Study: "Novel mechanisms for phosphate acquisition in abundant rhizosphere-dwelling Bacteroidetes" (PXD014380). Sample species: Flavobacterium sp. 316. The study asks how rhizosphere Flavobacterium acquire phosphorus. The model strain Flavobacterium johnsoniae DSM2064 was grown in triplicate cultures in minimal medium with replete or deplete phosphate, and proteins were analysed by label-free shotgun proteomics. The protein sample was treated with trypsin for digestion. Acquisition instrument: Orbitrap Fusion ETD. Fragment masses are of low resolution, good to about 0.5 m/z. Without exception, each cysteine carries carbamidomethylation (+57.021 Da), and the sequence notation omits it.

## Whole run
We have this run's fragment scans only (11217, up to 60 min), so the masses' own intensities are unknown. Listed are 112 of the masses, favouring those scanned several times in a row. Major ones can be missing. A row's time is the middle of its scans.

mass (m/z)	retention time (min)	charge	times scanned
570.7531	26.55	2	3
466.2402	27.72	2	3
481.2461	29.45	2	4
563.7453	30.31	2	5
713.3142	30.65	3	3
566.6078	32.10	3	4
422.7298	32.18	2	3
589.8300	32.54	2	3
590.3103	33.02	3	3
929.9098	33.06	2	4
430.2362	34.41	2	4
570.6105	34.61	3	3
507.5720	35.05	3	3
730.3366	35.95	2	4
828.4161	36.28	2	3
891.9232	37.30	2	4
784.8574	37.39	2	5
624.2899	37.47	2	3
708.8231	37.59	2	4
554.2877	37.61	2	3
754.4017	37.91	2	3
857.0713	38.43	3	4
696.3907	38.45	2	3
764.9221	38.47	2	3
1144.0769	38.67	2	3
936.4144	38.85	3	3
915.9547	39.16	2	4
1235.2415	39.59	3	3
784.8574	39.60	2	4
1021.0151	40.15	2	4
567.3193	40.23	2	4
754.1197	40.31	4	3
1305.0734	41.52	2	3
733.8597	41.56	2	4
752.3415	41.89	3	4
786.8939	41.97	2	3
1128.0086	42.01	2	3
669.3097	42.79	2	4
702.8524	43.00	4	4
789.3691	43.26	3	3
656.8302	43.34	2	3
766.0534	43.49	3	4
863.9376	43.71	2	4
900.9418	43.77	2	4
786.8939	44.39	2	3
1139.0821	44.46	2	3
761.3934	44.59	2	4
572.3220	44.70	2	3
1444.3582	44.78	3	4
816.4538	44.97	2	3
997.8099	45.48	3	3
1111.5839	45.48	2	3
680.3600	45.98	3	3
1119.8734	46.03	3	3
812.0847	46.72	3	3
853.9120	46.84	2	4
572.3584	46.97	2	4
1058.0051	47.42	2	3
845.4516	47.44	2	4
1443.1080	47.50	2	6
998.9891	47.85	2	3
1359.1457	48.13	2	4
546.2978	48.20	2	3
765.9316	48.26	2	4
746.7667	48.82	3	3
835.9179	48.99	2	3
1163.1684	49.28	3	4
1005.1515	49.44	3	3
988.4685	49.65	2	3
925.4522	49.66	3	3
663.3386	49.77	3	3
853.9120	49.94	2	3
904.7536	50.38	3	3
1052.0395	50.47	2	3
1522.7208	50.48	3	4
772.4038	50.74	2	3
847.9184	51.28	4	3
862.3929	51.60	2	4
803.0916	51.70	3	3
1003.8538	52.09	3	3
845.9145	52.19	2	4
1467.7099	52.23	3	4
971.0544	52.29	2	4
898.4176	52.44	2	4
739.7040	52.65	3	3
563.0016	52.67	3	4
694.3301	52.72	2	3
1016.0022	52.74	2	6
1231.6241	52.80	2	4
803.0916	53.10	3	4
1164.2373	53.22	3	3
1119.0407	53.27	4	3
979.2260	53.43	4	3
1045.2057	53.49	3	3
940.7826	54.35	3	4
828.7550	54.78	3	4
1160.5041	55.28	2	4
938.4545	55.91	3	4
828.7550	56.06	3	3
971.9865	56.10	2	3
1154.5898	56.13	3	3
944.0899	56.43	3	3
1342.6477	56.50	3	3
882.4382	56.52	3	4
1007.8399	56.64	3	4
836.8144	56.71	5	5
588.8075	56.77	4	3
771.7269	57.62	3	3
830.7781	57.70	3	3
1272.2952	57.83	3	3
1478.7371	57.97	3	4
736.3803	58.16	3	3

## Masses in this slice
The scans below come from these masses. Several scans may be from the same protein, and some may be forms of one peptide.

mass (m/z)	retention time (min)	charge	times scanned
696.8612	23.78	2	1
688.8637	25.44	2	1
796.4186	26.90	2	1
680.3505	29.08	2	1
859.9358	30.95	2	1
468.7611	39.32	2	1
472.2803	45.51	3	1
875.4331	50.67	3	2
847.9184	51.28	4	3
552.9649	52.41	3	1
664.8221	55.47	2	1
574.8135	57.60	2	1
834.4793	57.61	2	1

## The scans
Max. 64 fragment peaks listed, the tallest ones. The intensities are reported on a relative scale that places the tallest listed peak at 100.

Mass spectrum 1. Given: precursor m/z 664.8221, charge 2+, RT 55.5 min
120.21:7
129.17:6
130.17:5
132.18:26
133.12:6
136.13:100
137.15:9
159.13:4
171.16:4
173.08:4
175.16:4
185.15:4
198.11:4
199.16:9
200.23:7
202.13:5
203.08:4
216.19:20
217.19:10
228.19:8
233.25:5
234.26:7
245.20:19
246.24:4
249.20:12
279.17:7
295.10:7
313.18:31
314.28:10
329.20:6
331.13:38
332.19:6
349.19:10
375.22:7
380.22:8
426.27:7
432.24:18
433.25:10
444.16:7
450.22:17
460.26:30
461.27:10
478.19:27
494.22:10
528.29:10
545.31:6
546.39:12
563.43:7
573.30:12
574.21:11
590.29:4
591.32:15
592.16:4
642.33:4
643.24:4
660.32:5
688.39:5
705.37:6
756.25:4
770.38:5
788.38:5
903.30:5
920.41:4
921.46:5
Top candidate: ESNFINTDYIL (0.99)
Fragment annotation:
120.21:7 immonium F
129.17:6 ?
130.17:5 ?
132.18:26 y1
133.12:6 ?
136.13:100 immonium Y
137.15:9 ?
159.13:4 ?
171.16:4 ?
173.08:4 ?
175.16:4 ?
185.15:4 ?
198.11:4 ?
199.16:9 b2-H2O
200.23:7 ?
202.13:5 ?
203.08:4 ?
216.19:20 ?
217.19:10 ?
228.19:8 ?
233.25:5 ?
234.26:7 ?
245.20:19 y2
246.24:4 ?
249.20:12 ?
279.17:7 ?
295.10:7 ?
313.18:31 b3-H2O
314.28:10 ?
329.20:6 ?
331.13:38 b3
332.19:6 ?
349.19:10 ?
375.22:7 ?
380.22:8 ?
426.27:7 ?
432.24:18 ?
433.25:10 ?
444.16:7 ?
450.22:17 a4
460.26:30 b4-H2O
461.27:10 ?
478.19:27 b4
494.22:10 ?
528.29:10 ?
545.31:6 ?
546.39:12 ?
563.43:7 ?
573.30:12 b5-H2O
574.21:11 ?
590.29:4 ?
591.32:15 b5
592.16:4 b5 iso1
642.33:4 ?
643.24:4 ?
660.32:5 ?
688.39:5 b6-NH3
705.37:6 b6
756.25:4 ?
770.38:5 ?
788.38:5 b7-H2O
903.30:5 ?
920.41:4 ?
921.46:5 b8

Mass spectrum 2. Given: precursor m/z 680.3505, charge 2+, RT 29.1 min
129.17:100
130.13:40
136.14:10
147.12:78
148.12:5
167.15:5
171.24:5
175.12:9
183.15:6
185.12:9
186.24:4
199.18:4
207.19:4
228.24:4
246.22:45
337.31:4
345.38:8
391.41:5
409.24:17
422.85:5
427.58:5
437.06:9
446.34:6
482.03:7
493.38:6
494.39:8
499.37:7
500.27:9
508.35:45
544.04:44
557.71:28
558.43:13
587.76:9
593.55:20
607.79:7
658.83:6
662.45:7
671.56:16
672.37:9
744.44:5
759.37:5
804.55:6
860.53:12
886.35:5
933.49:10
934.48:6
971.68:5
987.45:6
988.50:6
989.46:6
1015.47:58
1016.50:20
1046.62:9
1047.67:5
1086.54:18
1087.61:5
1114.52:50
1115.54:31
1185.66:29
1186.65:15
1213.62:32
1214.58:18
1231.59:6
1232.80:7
Top candidate: (-17.03)-QMKETREEVVK (0.99)
Fragment annotation:
129.17:100 y1-H2O
130.13:40 ?
136.14:10 ?
147.12:78 y1
148.12:5 ?
167.15:5 ?
171.24:5 ?
175.12:9 ?
183.15:6 ?
185.12:9 ?
186.24:4 ?
199.18:4 ?
207.19:4 ?
228.24:4 y2-H2O
246.22:45 y2
337.31:4 ?
345.38:8 y3
391.41:5 ?
409.24:17 ?
422.85:5 ?
427.58:5 ?
437.06:9 ?
446.34:6 ?
482.03:7 ?
493.38:6 ?
494.39:8 ?
499.37:7 ?
500.27:9 b4
508.35:45 b8^2+
544.04:44 ?
557.71:28 b9^2+
558.43:13 ?
587.76:9 ?
593.55:20 ?
607.79:7 ?
658.83:6 ?
662.45:7 ?
671.56:16 p-H2O^2+
672.37:9 ?
744.44:5 ?
759.37:5 y6
804.55:6 ?
860.53:12 y7
886.35:5 b7
933.49:10 ?
934.48:6 ?
971.68:5 y8-H2O
987.45:6 a8
988.50:6 ?
989.46:6 y8
1015.47:58 b8
1016.50:20 b8 iso1
1046.62:9 ?
1047.67:5 ?
1086.54:18 a9
1087.61:5 ?
1114.52:50 b9
1115.54:31 b9 iso1
1185.66:29 a10
1186.65:15 ?
1213.62:32 b10
1214.58:18 b10 iso1
1231.59:6 y10-NH3
1232.80:7 ?

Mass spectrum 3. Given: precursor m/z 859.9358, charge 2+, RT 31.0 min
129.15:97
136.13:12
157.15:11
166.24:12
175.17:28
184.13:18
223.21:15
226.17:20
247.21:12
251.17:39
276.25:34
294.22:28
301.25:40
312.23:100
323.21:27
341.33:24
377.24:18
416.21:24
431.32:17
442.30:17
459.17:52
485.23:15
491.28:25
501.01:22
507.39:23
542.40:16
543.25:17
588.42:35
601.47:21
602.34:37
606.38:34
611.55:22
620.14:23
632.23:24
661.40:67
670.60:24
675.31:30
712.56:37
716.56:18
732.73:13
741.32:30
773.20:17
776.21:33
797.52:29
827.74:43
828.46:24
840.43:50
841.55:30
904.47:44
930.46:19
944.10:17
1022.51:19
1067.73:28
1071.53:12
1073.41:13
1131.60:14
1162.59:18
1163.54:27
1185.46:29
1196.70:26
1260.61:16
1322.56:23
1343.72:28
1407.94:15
Top candidate: SSHFEKVQGVNAM(+15.99)IR (0.99)
Fragment annotation:
129.15:97 ?
136.13:12 ?
157.15:11 b2-H2O or y1-H2O
166.24:12 ?
175.17:28 y1 or b2
184.13:18 ?
223.21:15 ?
226.17:20 ?
247.21:12 ?
251.17:39 ?
276.25:34 ?
294.22:28 b3-H2O
301.25:40 ?
312.23:100 b3
323.21:27 ?
341.33:24 ?
377.24:18 ?
416.21:24 ?
431.32:17 a4
442.30:17 ?
459.17:52 b4
485.23:15 ?
491.28:25 ?
501.01:22 b9^2+
507.39:23 ?
542.40:16 ?
543.25:17 ?
588.42:35 b5
601.47:21 ?
602.34:37 y5-H2O
606.38:34 ?
611.55:22 ?
620.14:23 y5
632.23:24 ?
661.40:67 ?
670.60:24 ?
675.31:30 ?
712.56:37 ?
716.56:18 b6 or b13^2+
732.73:13 ?
741.32:30 ?
773.20:17 y13^2+ or b14^2+
776.21:33 y7
797.52:29 b7-H2O
827.74:43 ?
828.46:24 ?
840.43:50 ?
841.55:30 ?
904.47:44 y8
930.46:19 ?
944.10:17 ?
1022.51:19 ?
1067.73:28 ?
1071.53:12 ?
1073.41:13 ?
1131.60:14 y10
1162.59:18 ?
1163.54:27 ?
1185.46:29 ?
1196.70:26 b11-NH3
1260.61:16 y11
1322.56:23 ?
1343.72:28 ?
1407.94:15 y12

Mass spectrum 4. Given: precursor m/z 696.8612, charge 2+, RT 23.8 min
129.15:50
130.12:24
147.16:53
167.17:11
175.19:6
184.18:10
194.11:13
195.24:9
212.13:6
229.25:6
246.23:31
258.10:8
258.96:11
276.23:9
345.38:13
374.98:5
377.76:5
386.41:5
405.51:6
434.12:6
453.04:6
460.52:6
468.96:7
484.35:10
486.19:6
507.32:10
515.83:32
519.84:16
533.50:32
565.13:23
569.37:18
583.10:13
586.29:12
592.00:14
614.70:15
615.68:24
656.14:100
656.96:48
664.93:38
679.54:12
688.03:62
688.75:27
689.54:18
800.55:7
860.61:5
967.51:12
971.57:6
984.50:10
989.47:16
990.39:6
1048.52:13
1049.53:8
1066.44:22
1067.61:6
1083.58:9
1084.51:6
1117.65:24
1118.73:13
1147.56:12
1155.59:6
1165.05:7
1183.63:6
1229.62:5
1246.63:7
Against scan 2, the neutral mass is about 33.02 Da heavier. The peaks in common include scan 2's y1, y2, y3, y7 and y8. Shifted by that mass: that scan's b4 to 533.50, b8 to 1048.52, b9 to 1147.56.
Top candidate: QM(+15.99)KETREEVVK (0.99)
Fragment annotation:
129.15:50 y1-H2O
130.12:24 ?
147.16:53 y1
167.17:11 ?
175.19:6 ?
184.18:10 ?
194.11:13 ?
195.24:9 ?
212.13:6 ?
229.25:6 y2-NH3
246.23:31 y2
258.10:8 b2-H2O
258.96:11 b2-NH3
276.23:9 b2
345.38:13 y3
374.98:5 ?
377.76:5 ?
386.41:5 b3-H2O
405.51:6 ?
434.12:6 ?
453.04:6 ?
460.52:6 ?
468.96:7 ?
484.35:10 ?
486.19:6 ?
507.32:10 ?
515.83:32 ?
519.84:16 ?
533.50:32 b4
565.13:23 ?
569.37:18 ?
583.10:13 ?
586.29:12 y5-NH3
592.00:14 ?
614.70:15 ?
615.68:24 ?
656.14:100 ?
656.96:48 ?
664.93:38 ?
679.54:12 ?
688.03:62 p-H2O^2+
688.75:27 p-NH3^2+
689.54:18 ?
800.55:7 ?
860.61:5 y7
967.51:12 ?
971.57:6 y8-H2O
984.50:10 ?
989.47:16 y8
990.39:6 y8 iso1
1048.52:13 b8
1049.53:8 b8 iso1
1066.44:22 ?
1067.61:6 ?
1083.58:9 ?
1084.51:6 ?
1117.65:24 y9
1118.73:13 y9 iso1
1147.56:12 b9
1155.59:6 ?
1165.05:7 ?
1183.63:6 ?
1229.62:5 b10-NH3
1246.63:7 ?

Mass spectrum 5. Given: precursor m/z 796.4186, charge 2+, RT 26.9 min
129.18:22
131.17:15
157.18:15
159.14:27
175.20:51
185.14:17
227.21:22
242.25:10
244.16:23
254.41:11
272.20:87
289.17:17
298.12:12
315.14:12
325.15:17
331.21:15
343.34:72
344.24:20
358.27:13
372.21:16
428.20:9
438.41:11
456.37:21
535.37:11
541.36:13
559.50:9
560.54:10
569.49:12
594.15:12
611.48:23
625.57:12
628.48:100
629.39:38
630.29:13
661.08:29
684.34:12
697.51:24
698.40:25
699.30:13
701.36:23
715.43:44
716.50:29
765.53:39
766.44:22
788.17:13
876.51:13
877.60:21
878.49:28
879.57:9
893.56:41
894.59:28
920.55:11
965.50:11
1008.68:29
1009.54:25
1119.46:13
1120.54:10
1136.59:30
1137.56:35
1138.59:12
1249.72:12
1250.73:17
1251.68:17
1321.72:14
Top candidate: SAIALQDQHPNKNR (0.99)
Fragment annotation:
129.18:22 ?
131.17:15 a2
157.18:15 y1-H2O
159.14:27 b2
175.20:51 y1
185.14:17 ?
227.21:22 ?
242.25:10 ?
244.16:23 a3
254.41:11 ?
272.20:87 b3
289.17:17 y2
298.12:12 ?
315.14:12 ?
325.15:17 ?
331.21:15 ?
343.34:72 b4
344.24:20 ?
358.27:13 ?
372.21:16 ?
428.20:9 ?
438.41:11 b5-H2O
456.37:21 b5
535.37:11 ?
541.36:13 ?
559.50:9 ?
560.54:10 ?
569.49:12 ?
594.15:12 ?
611.48:23 ?
625.57:12 y10^2+
628.48:100 y5
629.39:38 y5 iso1
630.29:13 ?
661.08:29 y11^2+
684.34:12 ?
697.51:24 ?
698.40:25 ?
699.30:13 ?
701.36:23 ?
715.43:44 ?
716.50:29 ?
765.53:39 y6
766.44:22 y6 iso1
788.17:13 ?
876.51:13 y7-NH3
877.60:21 ?
878.49:28 ?
879.57:9 ?
893.56:41 y7
894.59:28 y7 iso1
920.55:11 ?
965.50:11 ?
1008.68:29 y8
1009.54:25 ?
1119.46:13 ?
1120.54:10 ?
1136.59:30 y9
1137.56:35 ?
1138.59:12 ?
1249.72:12 y10
1250.73:17 ?
1251.68:17 ?
1321.72:14 ?

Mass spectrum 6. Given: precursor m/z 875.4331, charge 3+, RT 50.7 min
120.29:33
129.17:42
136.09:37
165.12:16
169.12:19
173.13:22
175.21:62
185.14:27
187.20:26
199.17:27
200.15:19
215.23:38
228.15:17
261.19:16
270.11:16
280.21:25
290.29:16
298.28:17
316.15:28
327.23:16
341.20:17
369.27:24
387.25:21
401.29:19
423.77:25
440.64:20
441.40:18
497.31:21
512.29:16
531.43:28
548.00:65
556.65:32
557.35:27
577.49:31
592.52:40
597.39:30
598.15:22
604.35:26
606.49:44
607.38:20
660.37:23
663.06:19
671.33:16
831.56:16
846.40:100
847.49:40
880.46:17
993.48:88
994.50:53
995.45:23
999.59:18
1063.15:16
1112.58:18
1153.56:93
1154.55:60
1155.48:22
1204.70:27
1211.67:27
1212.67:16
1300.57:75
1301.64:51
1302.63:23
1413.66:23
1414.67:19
Top candidate: VDTALKHDMTVIFCFGEELKDR (0.99)
Fragment annotation:
120.29:33 immonium F
129.17:42 ?
136.09:37 ?
165.12:16 ?
169.12:19 ?
173.13:22 ?
175.21:62 y1
185.14:27 ?
187.20:26 a2
199.17:27 ?
200.15:19 ?
215.23:38 b2
228.15:17 ?
261.19:16 ?
270.11:16 ?
280.21:25 ?
290.29:16 y2
298.28:17 b3-H2O
316.15:28 b3
327.23:16 ?
341.20:17 ?
369.27:24 b4-H2O
387.25:21 b4
401.29:19 y3-NH3
423.77:25 y7^2+
440.64:20 b8^2+
441.40:18 ?
497.31:21 y8^2+ or b9-H2O^2+
512.29:16 ?
531.43:28 y4
548.00:65 ?
556.65:32 b10^2+
557.35:27 ?
577.49:31 y9^2+
592.52:40 ?
597.39:30 b11-H2O^2+
598.15:22 ?
604.35:26 ?
606.49:44 b11^2+
607.38:20 ?
660.37:23 y5
663.06:19 b12^2+
671.33:16 ?
831.56:16 ?
846.40:100 y7
847.49:40 y7 iso1
880.46:17 b8
993.48:88 y8
994.50:53 y8 iso1
995.45:23 ?
999.59:18 ?
1063.15:16 y17^2+
1112.58:18 b10
1153.56:93 y9
1154.55:60 y9 iso1
1155.48:22 ?
1204.70:27 ?
1211.67:27 b11
1212.67:16 b11 iso1
1300.57:75 y10
1301.64:51 y10 iso1
1302.63:23 ?
1413.66:23 y11
1414.67:19 y11 iso1

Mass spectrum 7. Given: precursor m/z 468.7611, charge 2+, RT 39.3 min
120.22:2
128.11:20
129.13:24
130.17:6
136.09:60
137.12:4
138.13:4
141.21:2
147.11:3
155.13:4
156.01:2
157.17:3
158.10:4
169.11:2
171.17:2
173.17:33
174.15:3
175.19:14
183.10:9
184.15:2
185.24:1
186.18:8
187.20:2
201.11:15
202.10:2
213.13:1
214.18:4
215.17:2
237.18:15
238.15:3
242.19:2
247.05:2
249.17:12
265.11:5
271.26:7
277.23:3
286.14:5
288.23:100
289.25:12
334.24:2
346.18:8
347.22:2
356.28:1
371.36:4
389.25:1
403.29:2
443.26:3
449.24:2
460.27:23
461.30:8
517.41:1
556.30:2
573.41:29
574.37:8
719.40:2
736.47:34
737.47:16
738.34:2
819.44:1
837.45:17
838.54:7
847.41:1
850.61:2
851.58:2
Top candidate: VTYLGDLR (0.99)
Fragment annotation:
120.22:2 ?
128.11:20 ?
129.13:24 ?
130.17:6 ?
136.09:60 immonium Y
137.12:4 ?
138.13:4 ?
141.21:2 ?
147.11:3 ?
155.13:4 ?
156.01:2 ?
157.17:3 y1-H2O
158.10:4 y1-NH3
169.11:2 ?
171.17:2 ?
173.17:33 a2
174.15:3 ?
175.19:14 y1
183.10:9 b2-H2O
184.15:2 ?
185.24:1 ?
186.18:8 ?
187.20:2 ?
201.11:15 b2
202.10:2 ?
213.13:1 ?
214.18:4 ?
215.17:2 ?
237.18:15 ?
238.15:3 ?
242.19:2 ?
247.05:2 ?
249.17:12 ?
265.11:5 ?
271.26:7 y2-NH3
277.23:3 ?
286.14:5 ?
288.23:100 y2
289.25:12 ?
334.24:2 ?
346.18:8 b3-H2O
347.22:2 ?
356.28:1 ?
371.36:4 ?
389.25:1 ?
403.29:2 y3
443.26:3 y4-NH3
449.24:2 a4
460.27:23 y4
461.30:8 y4 iso1
517.41:1 ?
556.30:2 ?
573.41:29 y5
574.37:8 y5 iso1
719.40:2 ?
736.47:34 y6
737.47:16 y6 iso1
738.34:2 ?
819.44:1 ?
837.45:17 y7
838.54:7 y7 iso1
847.41:1 ?
850.61:2 ?
851.58:2 ?

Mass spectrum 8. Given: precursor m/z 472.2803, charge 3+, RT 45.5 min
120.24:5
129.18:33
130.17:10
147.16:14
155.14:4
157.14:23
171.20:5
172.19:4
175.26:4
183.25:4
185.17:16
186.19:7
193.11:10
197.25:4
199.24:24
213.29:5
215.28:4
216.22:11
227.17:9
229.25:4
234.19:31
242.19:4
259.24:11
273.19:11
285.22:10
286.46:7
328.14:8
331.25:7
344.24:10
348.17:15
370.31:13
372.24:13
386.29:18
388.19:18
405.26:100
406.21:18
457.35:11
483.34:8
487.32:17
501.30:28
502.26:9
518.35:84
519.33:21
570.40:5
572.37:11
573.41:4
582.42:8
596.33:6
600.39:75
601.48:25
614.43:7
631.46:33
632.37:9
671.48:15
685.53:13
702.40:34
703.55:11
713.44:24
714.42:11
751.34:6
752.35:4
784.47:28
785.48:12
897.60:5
Top candidate: SGKIDVLALIGNSK (0.99)
Fragment annotation:
120.24:5 ?
129.18:33 y1-H2O
130.17:10 ?
147.16:14 y1
155.14:4 ?
157.14:23 ?
171.20:5 ?
172.19:4 ?
175.26:4 ?
183.25:4 ?
185.17:16 ?
186.19:7 ?
193.11:10 ?
197.25:4 ?
199.24:24 ?
213.29:5 ?
215.28:4 ?
216.22:11 y2-H2O
227.17:9 ?
229.25:4 ?
234.19:31 y2
242.19:4 ?
259.24:11 ?
273.19:11 b3
285.22:10 ?
286.46:7 ?
328.14:8 ?
331.25:7 y3-NH3
344.24:10 ?
348.17:15 y3
370.31:13 ?
372.24:13 ?
386.29:18 b4
388.19:18 y4-NH3
405.26:100 y4
406.21:18 y4 iso1
457.35:11 ?
483.34:8 b5-H2O
487.32:17 ?
501.30:28 b5
502.26:9 b5 iso1
518.35:84 y5
519.33:21 y5 iso1
570.40:5 ?
572.37:11 ?
573.41:4 ?
582.42:8 b12-H2O^2+ or b6-H2O
596.33:6 ?
600.39:75 b6
601.48:25 b6 iso1
614.43:7 y6-NH3
631.46:33 y6
632.37:9 y6 iso1
671.48:15 ?
685.53:13 ?
702.40:34 y7
703.55:11 y7 iso1
713.44:24 b7
714.42:11 b7 iso1
751.34:6 ?
752.35:4 ?
784.47:28 b8
785.48:12 b8 iso1
897.60:5 b9

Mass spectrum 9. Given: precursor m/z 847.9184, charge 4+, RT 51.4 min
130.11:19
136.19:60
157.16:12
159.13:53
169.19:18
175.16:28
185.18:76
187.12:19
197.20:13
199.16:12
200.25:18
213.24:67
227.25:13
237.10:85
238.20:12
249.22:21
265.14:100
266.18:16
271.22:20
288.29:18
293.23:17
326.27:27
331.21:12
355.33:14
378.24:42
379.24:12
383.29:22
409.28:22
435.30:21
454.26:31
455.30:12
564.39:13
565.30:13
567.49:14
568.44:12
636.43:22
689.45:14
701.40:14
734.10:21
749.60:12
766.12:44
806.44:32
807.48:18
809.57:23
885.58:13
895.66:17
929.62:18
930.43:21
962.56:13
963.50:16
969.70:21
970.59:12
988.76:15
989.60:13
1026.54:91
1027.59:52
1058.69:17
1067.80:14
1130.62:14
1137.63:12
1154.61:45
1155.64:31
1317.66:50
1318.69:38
Top candidate: IVLAYEPVWAIGTGETASPEQAQEM(+15.99)HEFIR (0.99)
Fragment annotation:
130.11:19 ?
136.19:60 immonium Y
157.16:12 y1-H2O
159.13:53 immonium W
169.19:18 ?
175.16:28 y1
185.18:76 a2
187.12:19 ?
197.20:13 ?
199.16:12 ?
200.25:18 ?
213.24:67 b2
227.25:13 ?
237.10:85 ?
238.20:12 ?
249.22:21 ?
265.14:100 ?
266.18:16 ?
271.22:20 y2-NH3
288.29:18 y2
293.23:17 ?
326.27:27 b3
331.21:12 ?
355.33:14 ?
378.24:42 ?
379.24:12 ?
383.29:22 ?
409.28:22 ?
435.30:21 y3
454.26:31 ?
455.30:12 ?
564.39:13 y4
565.30:13 ?
567.49:14 ?
568.44:12 ?
636.43:22 ?
689.45:14 b6
701.40:14 y5
734.10:21 ?
749.60:12 ?
766.12:44 y12^2+
806.44:32 ?
807.48:18 ?
809.57:23 y13^2+
885.58:13 b8
895.66:17 y15^2+
929.62:18 ?
930.43:21 b18^2+
962.56:13 ?
963.50:16 ?
969.70:21 b19-H2O^2+
970.59:12 ?
988.76:15 y17^2+
989.60:13 ?
1026.54:91 ?
1027.59:52 ?
1058.69:17 y19-H2O^2+
1067.80:14 y19^2+
1130.62:14 ?
1137.63:12 ?
1154.61:45 ?
1155.64:31 ?
1317.66:50 ?
1318.69:38 ?

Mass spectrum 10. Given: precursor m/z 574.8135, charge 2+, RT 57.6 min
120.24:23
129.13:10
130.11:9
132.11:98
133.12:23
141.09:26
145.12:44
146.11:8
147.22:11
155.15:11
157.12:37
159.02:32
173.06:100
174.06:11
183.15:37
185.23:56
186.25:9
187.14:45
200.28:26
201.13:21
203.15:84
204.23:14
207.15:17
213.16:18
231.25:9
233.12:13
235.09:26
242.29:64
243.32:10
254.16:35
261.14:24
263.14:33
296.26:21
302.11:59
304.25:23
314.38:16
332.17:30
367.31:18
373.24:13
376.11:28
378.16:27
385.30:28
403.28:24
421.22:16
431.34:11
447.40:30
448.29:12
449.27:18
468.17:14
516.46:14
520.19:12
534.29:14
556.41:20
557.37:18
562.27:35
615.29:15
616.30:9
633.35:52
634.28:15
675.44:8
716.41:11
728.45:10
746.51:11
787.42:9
Top candidate: ADDFLAIVTAL (0.50); alternatively ADDFLAIVTAI (0.50)
These differ only by I and L, which have the same mass.
Fragment annotation (top candidate):
120.24:23 immonium F
129.13:10 ?
130.11:9 ?
132.11:98 y1
133.12:23 ?
141.09:26 ?
145.12:44 ?
146.11:8 ?
147.22:11 ?
155.15:11 ?
157.12:37 ?
159.02:32 a2
173.06:100 ?
174.06:11 ?
183.15:37 ?
185.23:56 y2-H2O
186.25:9 ?
187.14:45 b2
200.28:26 ?
201.13:21 ?
203.15:84 y2
204.23:14 ?
207.15:17 ?
213.16:18 ?
231.25:9 ?
233.12:13 ?
235.09:26 ?
242.29:64 ?
243.32:10 ?
254.16:35 ?
261.14:24 ?
263.14:33 ?
296.26:21 ?
302.11:59 b3
304.25:23 y3
314.38:16 ?
332.17:30 ?
367.31:18 ?
373.24:13 ?
376.11:28 ?
378.16:27 ?
385.30:28 y4-H2O
403.28:24 y4
421.22:16 a4
431.34:11 ?
447.40:30 ?
448.29:12 ?
449.27:18 b4
468.17:14 ?
516.46:14 y5
520.19:12 ?
534.29:14 ?
556.41:20 ?
557.37:18 ?
562.27:35 b5
615.29:15 b6-H2O
616.30:9 ?
633.35:52 b6
634.28:15 b6 iso1
675.44:8 ?
716.41:11 ?
728.45:10 b7-H2O
746.51:11 b7
787.42:9 ?

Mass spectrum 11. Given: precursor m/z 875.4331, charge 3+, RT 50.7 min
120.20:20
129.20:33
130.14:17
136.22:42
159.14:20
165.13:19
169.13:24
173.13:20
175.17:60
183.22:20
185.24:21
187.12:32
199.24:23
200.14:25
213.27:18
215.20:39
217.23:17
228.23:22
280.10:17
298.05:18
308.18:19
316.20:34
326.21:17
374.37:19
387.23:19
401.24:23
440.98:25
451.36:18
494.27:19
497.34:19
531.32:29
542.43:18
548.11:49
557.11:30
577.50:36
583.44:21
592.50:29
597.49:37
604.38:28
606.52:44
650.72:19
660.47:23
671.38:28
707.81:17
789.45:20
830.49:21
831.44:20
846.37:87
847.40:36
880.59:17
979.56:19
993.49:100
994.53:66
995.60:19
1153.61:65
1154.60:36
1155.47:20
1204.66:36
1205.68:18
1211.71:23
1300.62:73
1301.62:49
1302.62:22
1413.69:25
Same precursor as scan 6 and at about the same time. Recurring here: scan 6's y4, y5, y7, y8, y9, y9^2+, y10 and y11.
Top candidate: VDTALKHDMTVIFCFGEELKDR (0.99)
Fragment annotation:
120.20:20 immonium F
129.20:33 ?
130.14:17 ?
136.22:42 ?
159.14:20 ?
165.13:19 ?
169.13:24 ?
173.13:20 ?
175.17:60 y1
183.22:20 ?
185.24:21 ?
187.12:32 a2
199.24:23 ?
200.14:25 ?
213.27:18 ?
215.20:39 b2
217.23:17 ?
228.23:22 ?
280.10:17 ?
298.05:18 ?
308.18:19 ?
316.20:34 b3
326.21:17 ?
374.37:19 ?
387.23:19 b4
401.24:23 y3-NH3
440.98:25 b8^2+
451.36:18 ?
494.27:19 ?
497.34:19 y8^2+ or b9-H2O^2+
531.32:29 y4
542.43:18 ?
548.11:49 ?
557.11:30 b10^2+
577.50:36 y9^2+
583.44:21 ?
592.50:29 ?
597.49:37 b11-H2O^2+
604.38:28 ?
606.52:44 b11^2+
650.72:19 ?
660.47:23 y5
671.38:28 ?
707.81:17 y11^2+
789.45:20 y6
830.49:21 ?
831.44:20 ?
846.37:87 y7
847.40:36 y7 iso1
880.59:17 b8
979.56:19 ?
993.49:100 y8
994.53:66 y8 iso1
995.60:19 ?
1153.61:65 y9
1154.60:36 y9 iso1
1155.47:20 ?
1204.66:36 ?
1205.68:18 ?
1211.71:23 b11
1300.62:73 y10
1301.62:49 y10 iso1
1302.62:22 ?
1413.69:25 y11

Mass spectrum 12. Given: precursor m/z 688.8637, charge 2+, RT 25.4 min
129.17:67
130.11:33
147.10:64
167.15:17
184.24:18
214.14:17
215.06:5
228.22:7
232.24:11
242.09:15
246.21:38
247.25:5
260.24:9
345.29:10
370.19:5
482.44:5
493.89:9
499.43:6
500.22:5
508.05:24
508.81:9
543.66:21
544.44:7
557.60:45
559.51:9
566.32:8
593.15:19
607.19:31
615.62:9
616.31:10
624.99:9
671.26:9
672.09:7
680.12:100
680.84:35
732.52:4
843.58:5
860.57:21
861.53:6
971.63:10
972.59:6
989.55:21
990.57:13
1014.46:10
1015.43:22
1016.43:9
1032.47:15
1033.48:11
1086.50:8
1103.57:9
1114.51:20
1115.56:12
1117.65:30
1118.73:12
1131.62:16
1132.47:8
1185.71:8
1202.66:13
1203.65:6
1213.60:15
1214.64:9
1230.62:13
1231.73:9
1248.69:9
Against scan 4, the neutral mass is about 16.00 Da lighter. The peaks in common include scan 4's y1, y2, y3, y7, y8 and y9. Moved by the same mass: scan 4's b2 to 260.24, b8 to 1032.47, b9 to 1131.62.
Top candidate: QMKETREEVVK (0.99)
Fragment annotation:
129.17:67 y1-H2O
130.11:33 ?
147.10:64 y1
167.15:17 ?
184.24:18 ?
214.14:17 ?
215.06:5 ?
228.22:7 y2-H2O
232.24:11 a2
242.09:15 b2-H2O
246.21:38 y2
247.25:5 ?
260.24:9 b2
345.29:10 y3
370.19:5 b3-H2O
482.44:5 ?
493.89:9 ?
499.43:6 b4-H2O
500.22:5 ?
508.05:24 ?
508.81:9 ?
543.66:21 ?
544.44:7 ?
557.60:45 ?
559.51:9 y9^2+
566.32:8 b9^2+
593.15:19 ?
607.19:31 ?
615.62:9 ?
616.31:10 ?
624.99:9 y10^2+
671.26:9 ?
672.09:7 ?
680.12:100 p-H2O^2+
680.84:35 p-NH3^2+
732.52:4 ?
843.58:5 y7-NH3
860.57:21 y7
861.53:6 y7 iso1
971.63:10 y8-H2O
972.59:6 ?
989.55:21 y8
990.57:13 y8 iso1
1014.46:10 b8-H2O
1015.43:22 b8-NH3
1016.43:9 b8-NH3 iso1
1032.47:15 b8
1033.48:11 b8 iso1
1086.50:8 ?
1103.57:9 a9
1114.51:20 b9-NH3
1115.56:12 b9-NH3 iso1
1117.65:30 y9
1118.73:12 y9 iso1
1131.62:16 b9
1132.47:8 b9 iso1
1185.71:8 ?
1202.66:13 a10
1203.65:6 ?
1213.60:15 b10-NH3
1214.64:9 b10-NH3 iso1
1230.62:13 b10
1231.73:9 b10 iso1
1248.69:9 y10

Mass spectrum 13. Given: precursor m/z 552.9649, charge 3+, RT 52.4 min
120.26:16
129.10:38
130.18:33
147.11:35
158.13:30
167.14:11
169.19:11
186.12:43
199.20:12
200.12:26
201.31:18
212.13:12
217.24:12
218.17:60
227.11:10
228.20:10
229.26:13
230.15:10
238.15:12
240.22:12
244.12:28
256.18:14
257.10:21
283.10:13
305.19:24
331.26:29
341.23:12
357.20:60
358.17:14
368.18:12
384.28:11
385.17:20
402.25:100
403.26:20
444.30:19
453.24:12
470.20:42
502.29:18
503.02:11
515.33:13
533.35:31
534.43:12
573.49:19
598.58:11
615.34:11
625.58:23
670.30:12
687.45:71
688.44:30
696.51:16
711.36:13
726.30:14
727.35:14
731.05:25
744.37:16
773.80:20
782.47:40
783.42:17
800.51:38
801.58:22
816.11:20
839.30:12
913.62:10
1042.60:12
Top candidate: NAAQTEELLNELIAK (0.99)
Fragment annotation:
120.26:16 ?
129.10:38 y1-H2O
130.18:33 ?
147.11:35 y1
158.13:30 a2
167.14:11 ?
169.19:11 ?
186.12:43 b2
199.20:12 ?
200.12:26 y2-H2O
201.31:18 ?
212.13:12 ?
217.24:12 ?
218.17:60 y2
227.11:10 ?
228.20:10 ?
229.26:13 ?
230.15:10 ?
238.15:12 ?
240.22:12 ?
244.12:28 ?
256.18:14 ?
257.10:21 b3
283.10:13 ?
305.19:24 ?
331.26:29 y3
341.23:12 ?
357.20:60 a4
358.17:14 ?
368.18:12 b4-NH3
384.28:11 ?
385.17:20 b4
402.25:100 ?
403.26:20 ?
444.30:19 y4
453.24:12 ?
470.20:42 ?
502.29:18 ?
503.02:11 ?
515.33:13 ?
533.35:31 ?
534.43:12 ?
573.49:19 y5
598.58:11 ?
615.34:11 b6
625.58:23 ?
670.30:12 ?
687.45:71 y6
688.44:30 y6 iso1
696.51:16 ?
711.36:13 b13-H2O^2+
726.30:14 b7-H2O
727.35:14 ?
731.05:25 ?
744.37:16 b7
773.80:20 ?
782.47:40 ?
783.42:17 ?
800.51:38 y7
801.58:22 y7 iso1
816.11:20 ?
839.30:12 ?
913.62:10 y8
1042.60:12 y9

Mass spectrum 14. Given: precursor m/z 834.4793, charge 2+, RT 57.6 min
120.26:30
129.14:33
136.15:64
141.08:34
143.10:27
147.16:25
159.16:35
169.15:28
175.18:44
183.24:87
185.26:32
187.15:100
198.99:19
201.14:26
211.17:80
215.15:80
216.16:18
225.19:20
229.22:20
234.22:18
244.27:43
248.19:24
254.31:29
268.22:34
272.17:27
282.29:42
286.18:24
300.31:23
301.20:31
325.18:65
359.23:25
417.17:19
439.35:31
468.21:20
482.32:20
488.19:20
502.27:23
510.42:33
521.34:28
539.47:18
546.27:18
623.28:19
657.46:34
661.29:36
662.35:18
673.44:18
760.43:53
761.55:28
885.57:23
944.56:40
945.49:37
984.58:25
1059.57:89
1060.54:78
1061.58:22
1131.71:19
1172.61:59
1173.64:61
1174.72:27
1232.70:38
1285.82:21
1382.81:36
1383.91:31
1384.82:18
Top candidate: TLAPLIDALVNLVCR (0.99)
Fragment annotation:
120.26:30 ?
129.14:33 ?
136.15:64 ?
141.08:34 ?
143.10:27 ?
147.16:25 ?
159.16:35 ?
169.15:28 ?
175.18:44 y1
183.24:87 ?
185.26:32 ?
187.15:100 a2
198.99:19 ?
201.14:26 ?
211.17:80 ?
215.15:80 b2
216.16:18 ?
225.19:20 ?
229.22:20 ?
234.22:18 ?
244.27:43 ?
248.19:24 ?
254.31:29 ?
268.22:34 b3-H2O
272.17:27 ?
282.29:42 ?
286.18:24 b3
300.31:23 ?
301.20:31 ?
325.18:65 ?
359.23:25 ?
417.17:19 y3-NH3
439.35:31 ?
468.21:20 ?
482.32:20 ?
488.19:20 ?
502.27:23 ?
510.42:33 ?
521.34:28 y9-H2O^2+
539.47:18 ?
546.27:18 ?
623.28:19 ?
657.46:34 ?
661.29:36 y5
662.35:18 y5 iso1
673.44:18 ?
760.43:53 y6
761.55:28 y6 iso1
885.57:23 ?
944.56:40 y8
945.49:37 ?
984.58:25 ?
1059.57:89 y9
1060.54:78 ?
1061.58:22 ?
1131.71:19 ?
1172.61:59 y10
1173.64:61 ?
1174.72:27 ?
1232.70:38 ?
1285.82:21 y11
1382.81:36 y12
1383.91:31 y12 iso1
1384.82:18 ?

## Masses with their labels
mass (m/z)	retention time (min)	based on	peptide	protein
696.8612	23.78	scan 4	QM(+15.99)KETREEVVK	Aldehyde dehydrogenase (A0A444W4F7)
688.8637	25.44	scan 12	QMKETREEVVK	Aldehyde dehydrogenase (A0A444W4F7)
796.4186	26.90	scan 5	SAIALQDQHPNKNR	Aldehyde dehydrogenase (A0A444W4F7)
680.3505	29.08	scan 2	(-17.03)-QMKETREEVVK	Aldehyde dehydrogenase (A0A444W4F7)
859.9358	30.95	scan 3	SSHFEKVQGVNAM(+15.99)IR	Aldehyde dehydrogenase (A0A444W4F7)
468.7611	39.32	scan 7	VTYLGDLR	Uncharacterized OsmC-related protein (A0ABY0LJ77)
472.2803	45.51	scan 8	SGKIDVLALIGNSK	Aldehyde dehydrogenase (A0A444W4F7)
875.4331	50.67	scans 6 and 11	VDTALKHDMTVIFCFGEELKDR	tpiA
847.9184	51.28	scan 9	IVLAYEPVWAIGTGETASPEQAQEM(+15.99)HEFIR	tpiA
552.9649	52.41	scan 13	NAAQTEELLNELIAK	tpiA
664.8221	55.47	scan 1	ESNFINTDYIL	Aldehyde dehydrogenase (A0A444W4F7)
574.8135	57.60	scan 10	ADDFLAIVTAL (I or L uncertain)	tpiA
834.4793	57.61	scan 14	TLAPLIDALVNLVCR	Aldehyde dehydrogenase (A0A444W4F7)

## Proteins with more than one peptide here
- Scans 1, 2, 3, 4, 5, 8, 12 and 14: 6 peptides of Aldehyde dehydrogenase (NU08_0214, A0A444W4F7, Flavobacterium anhuiense). These scans cover residues 97-107, 145-159, 238-265, 440-454 and 516-526 of its 526 residues.
- Scans 6, 9, 10, 11 and 13: 4 peptides of Triosephosphate isomerase (tpiA, A0ABY0LFS2, Flavobacterium anhuiense). These scans cover residues 15-29, 113-134, 162-191 and 240-250 of its 250 residues.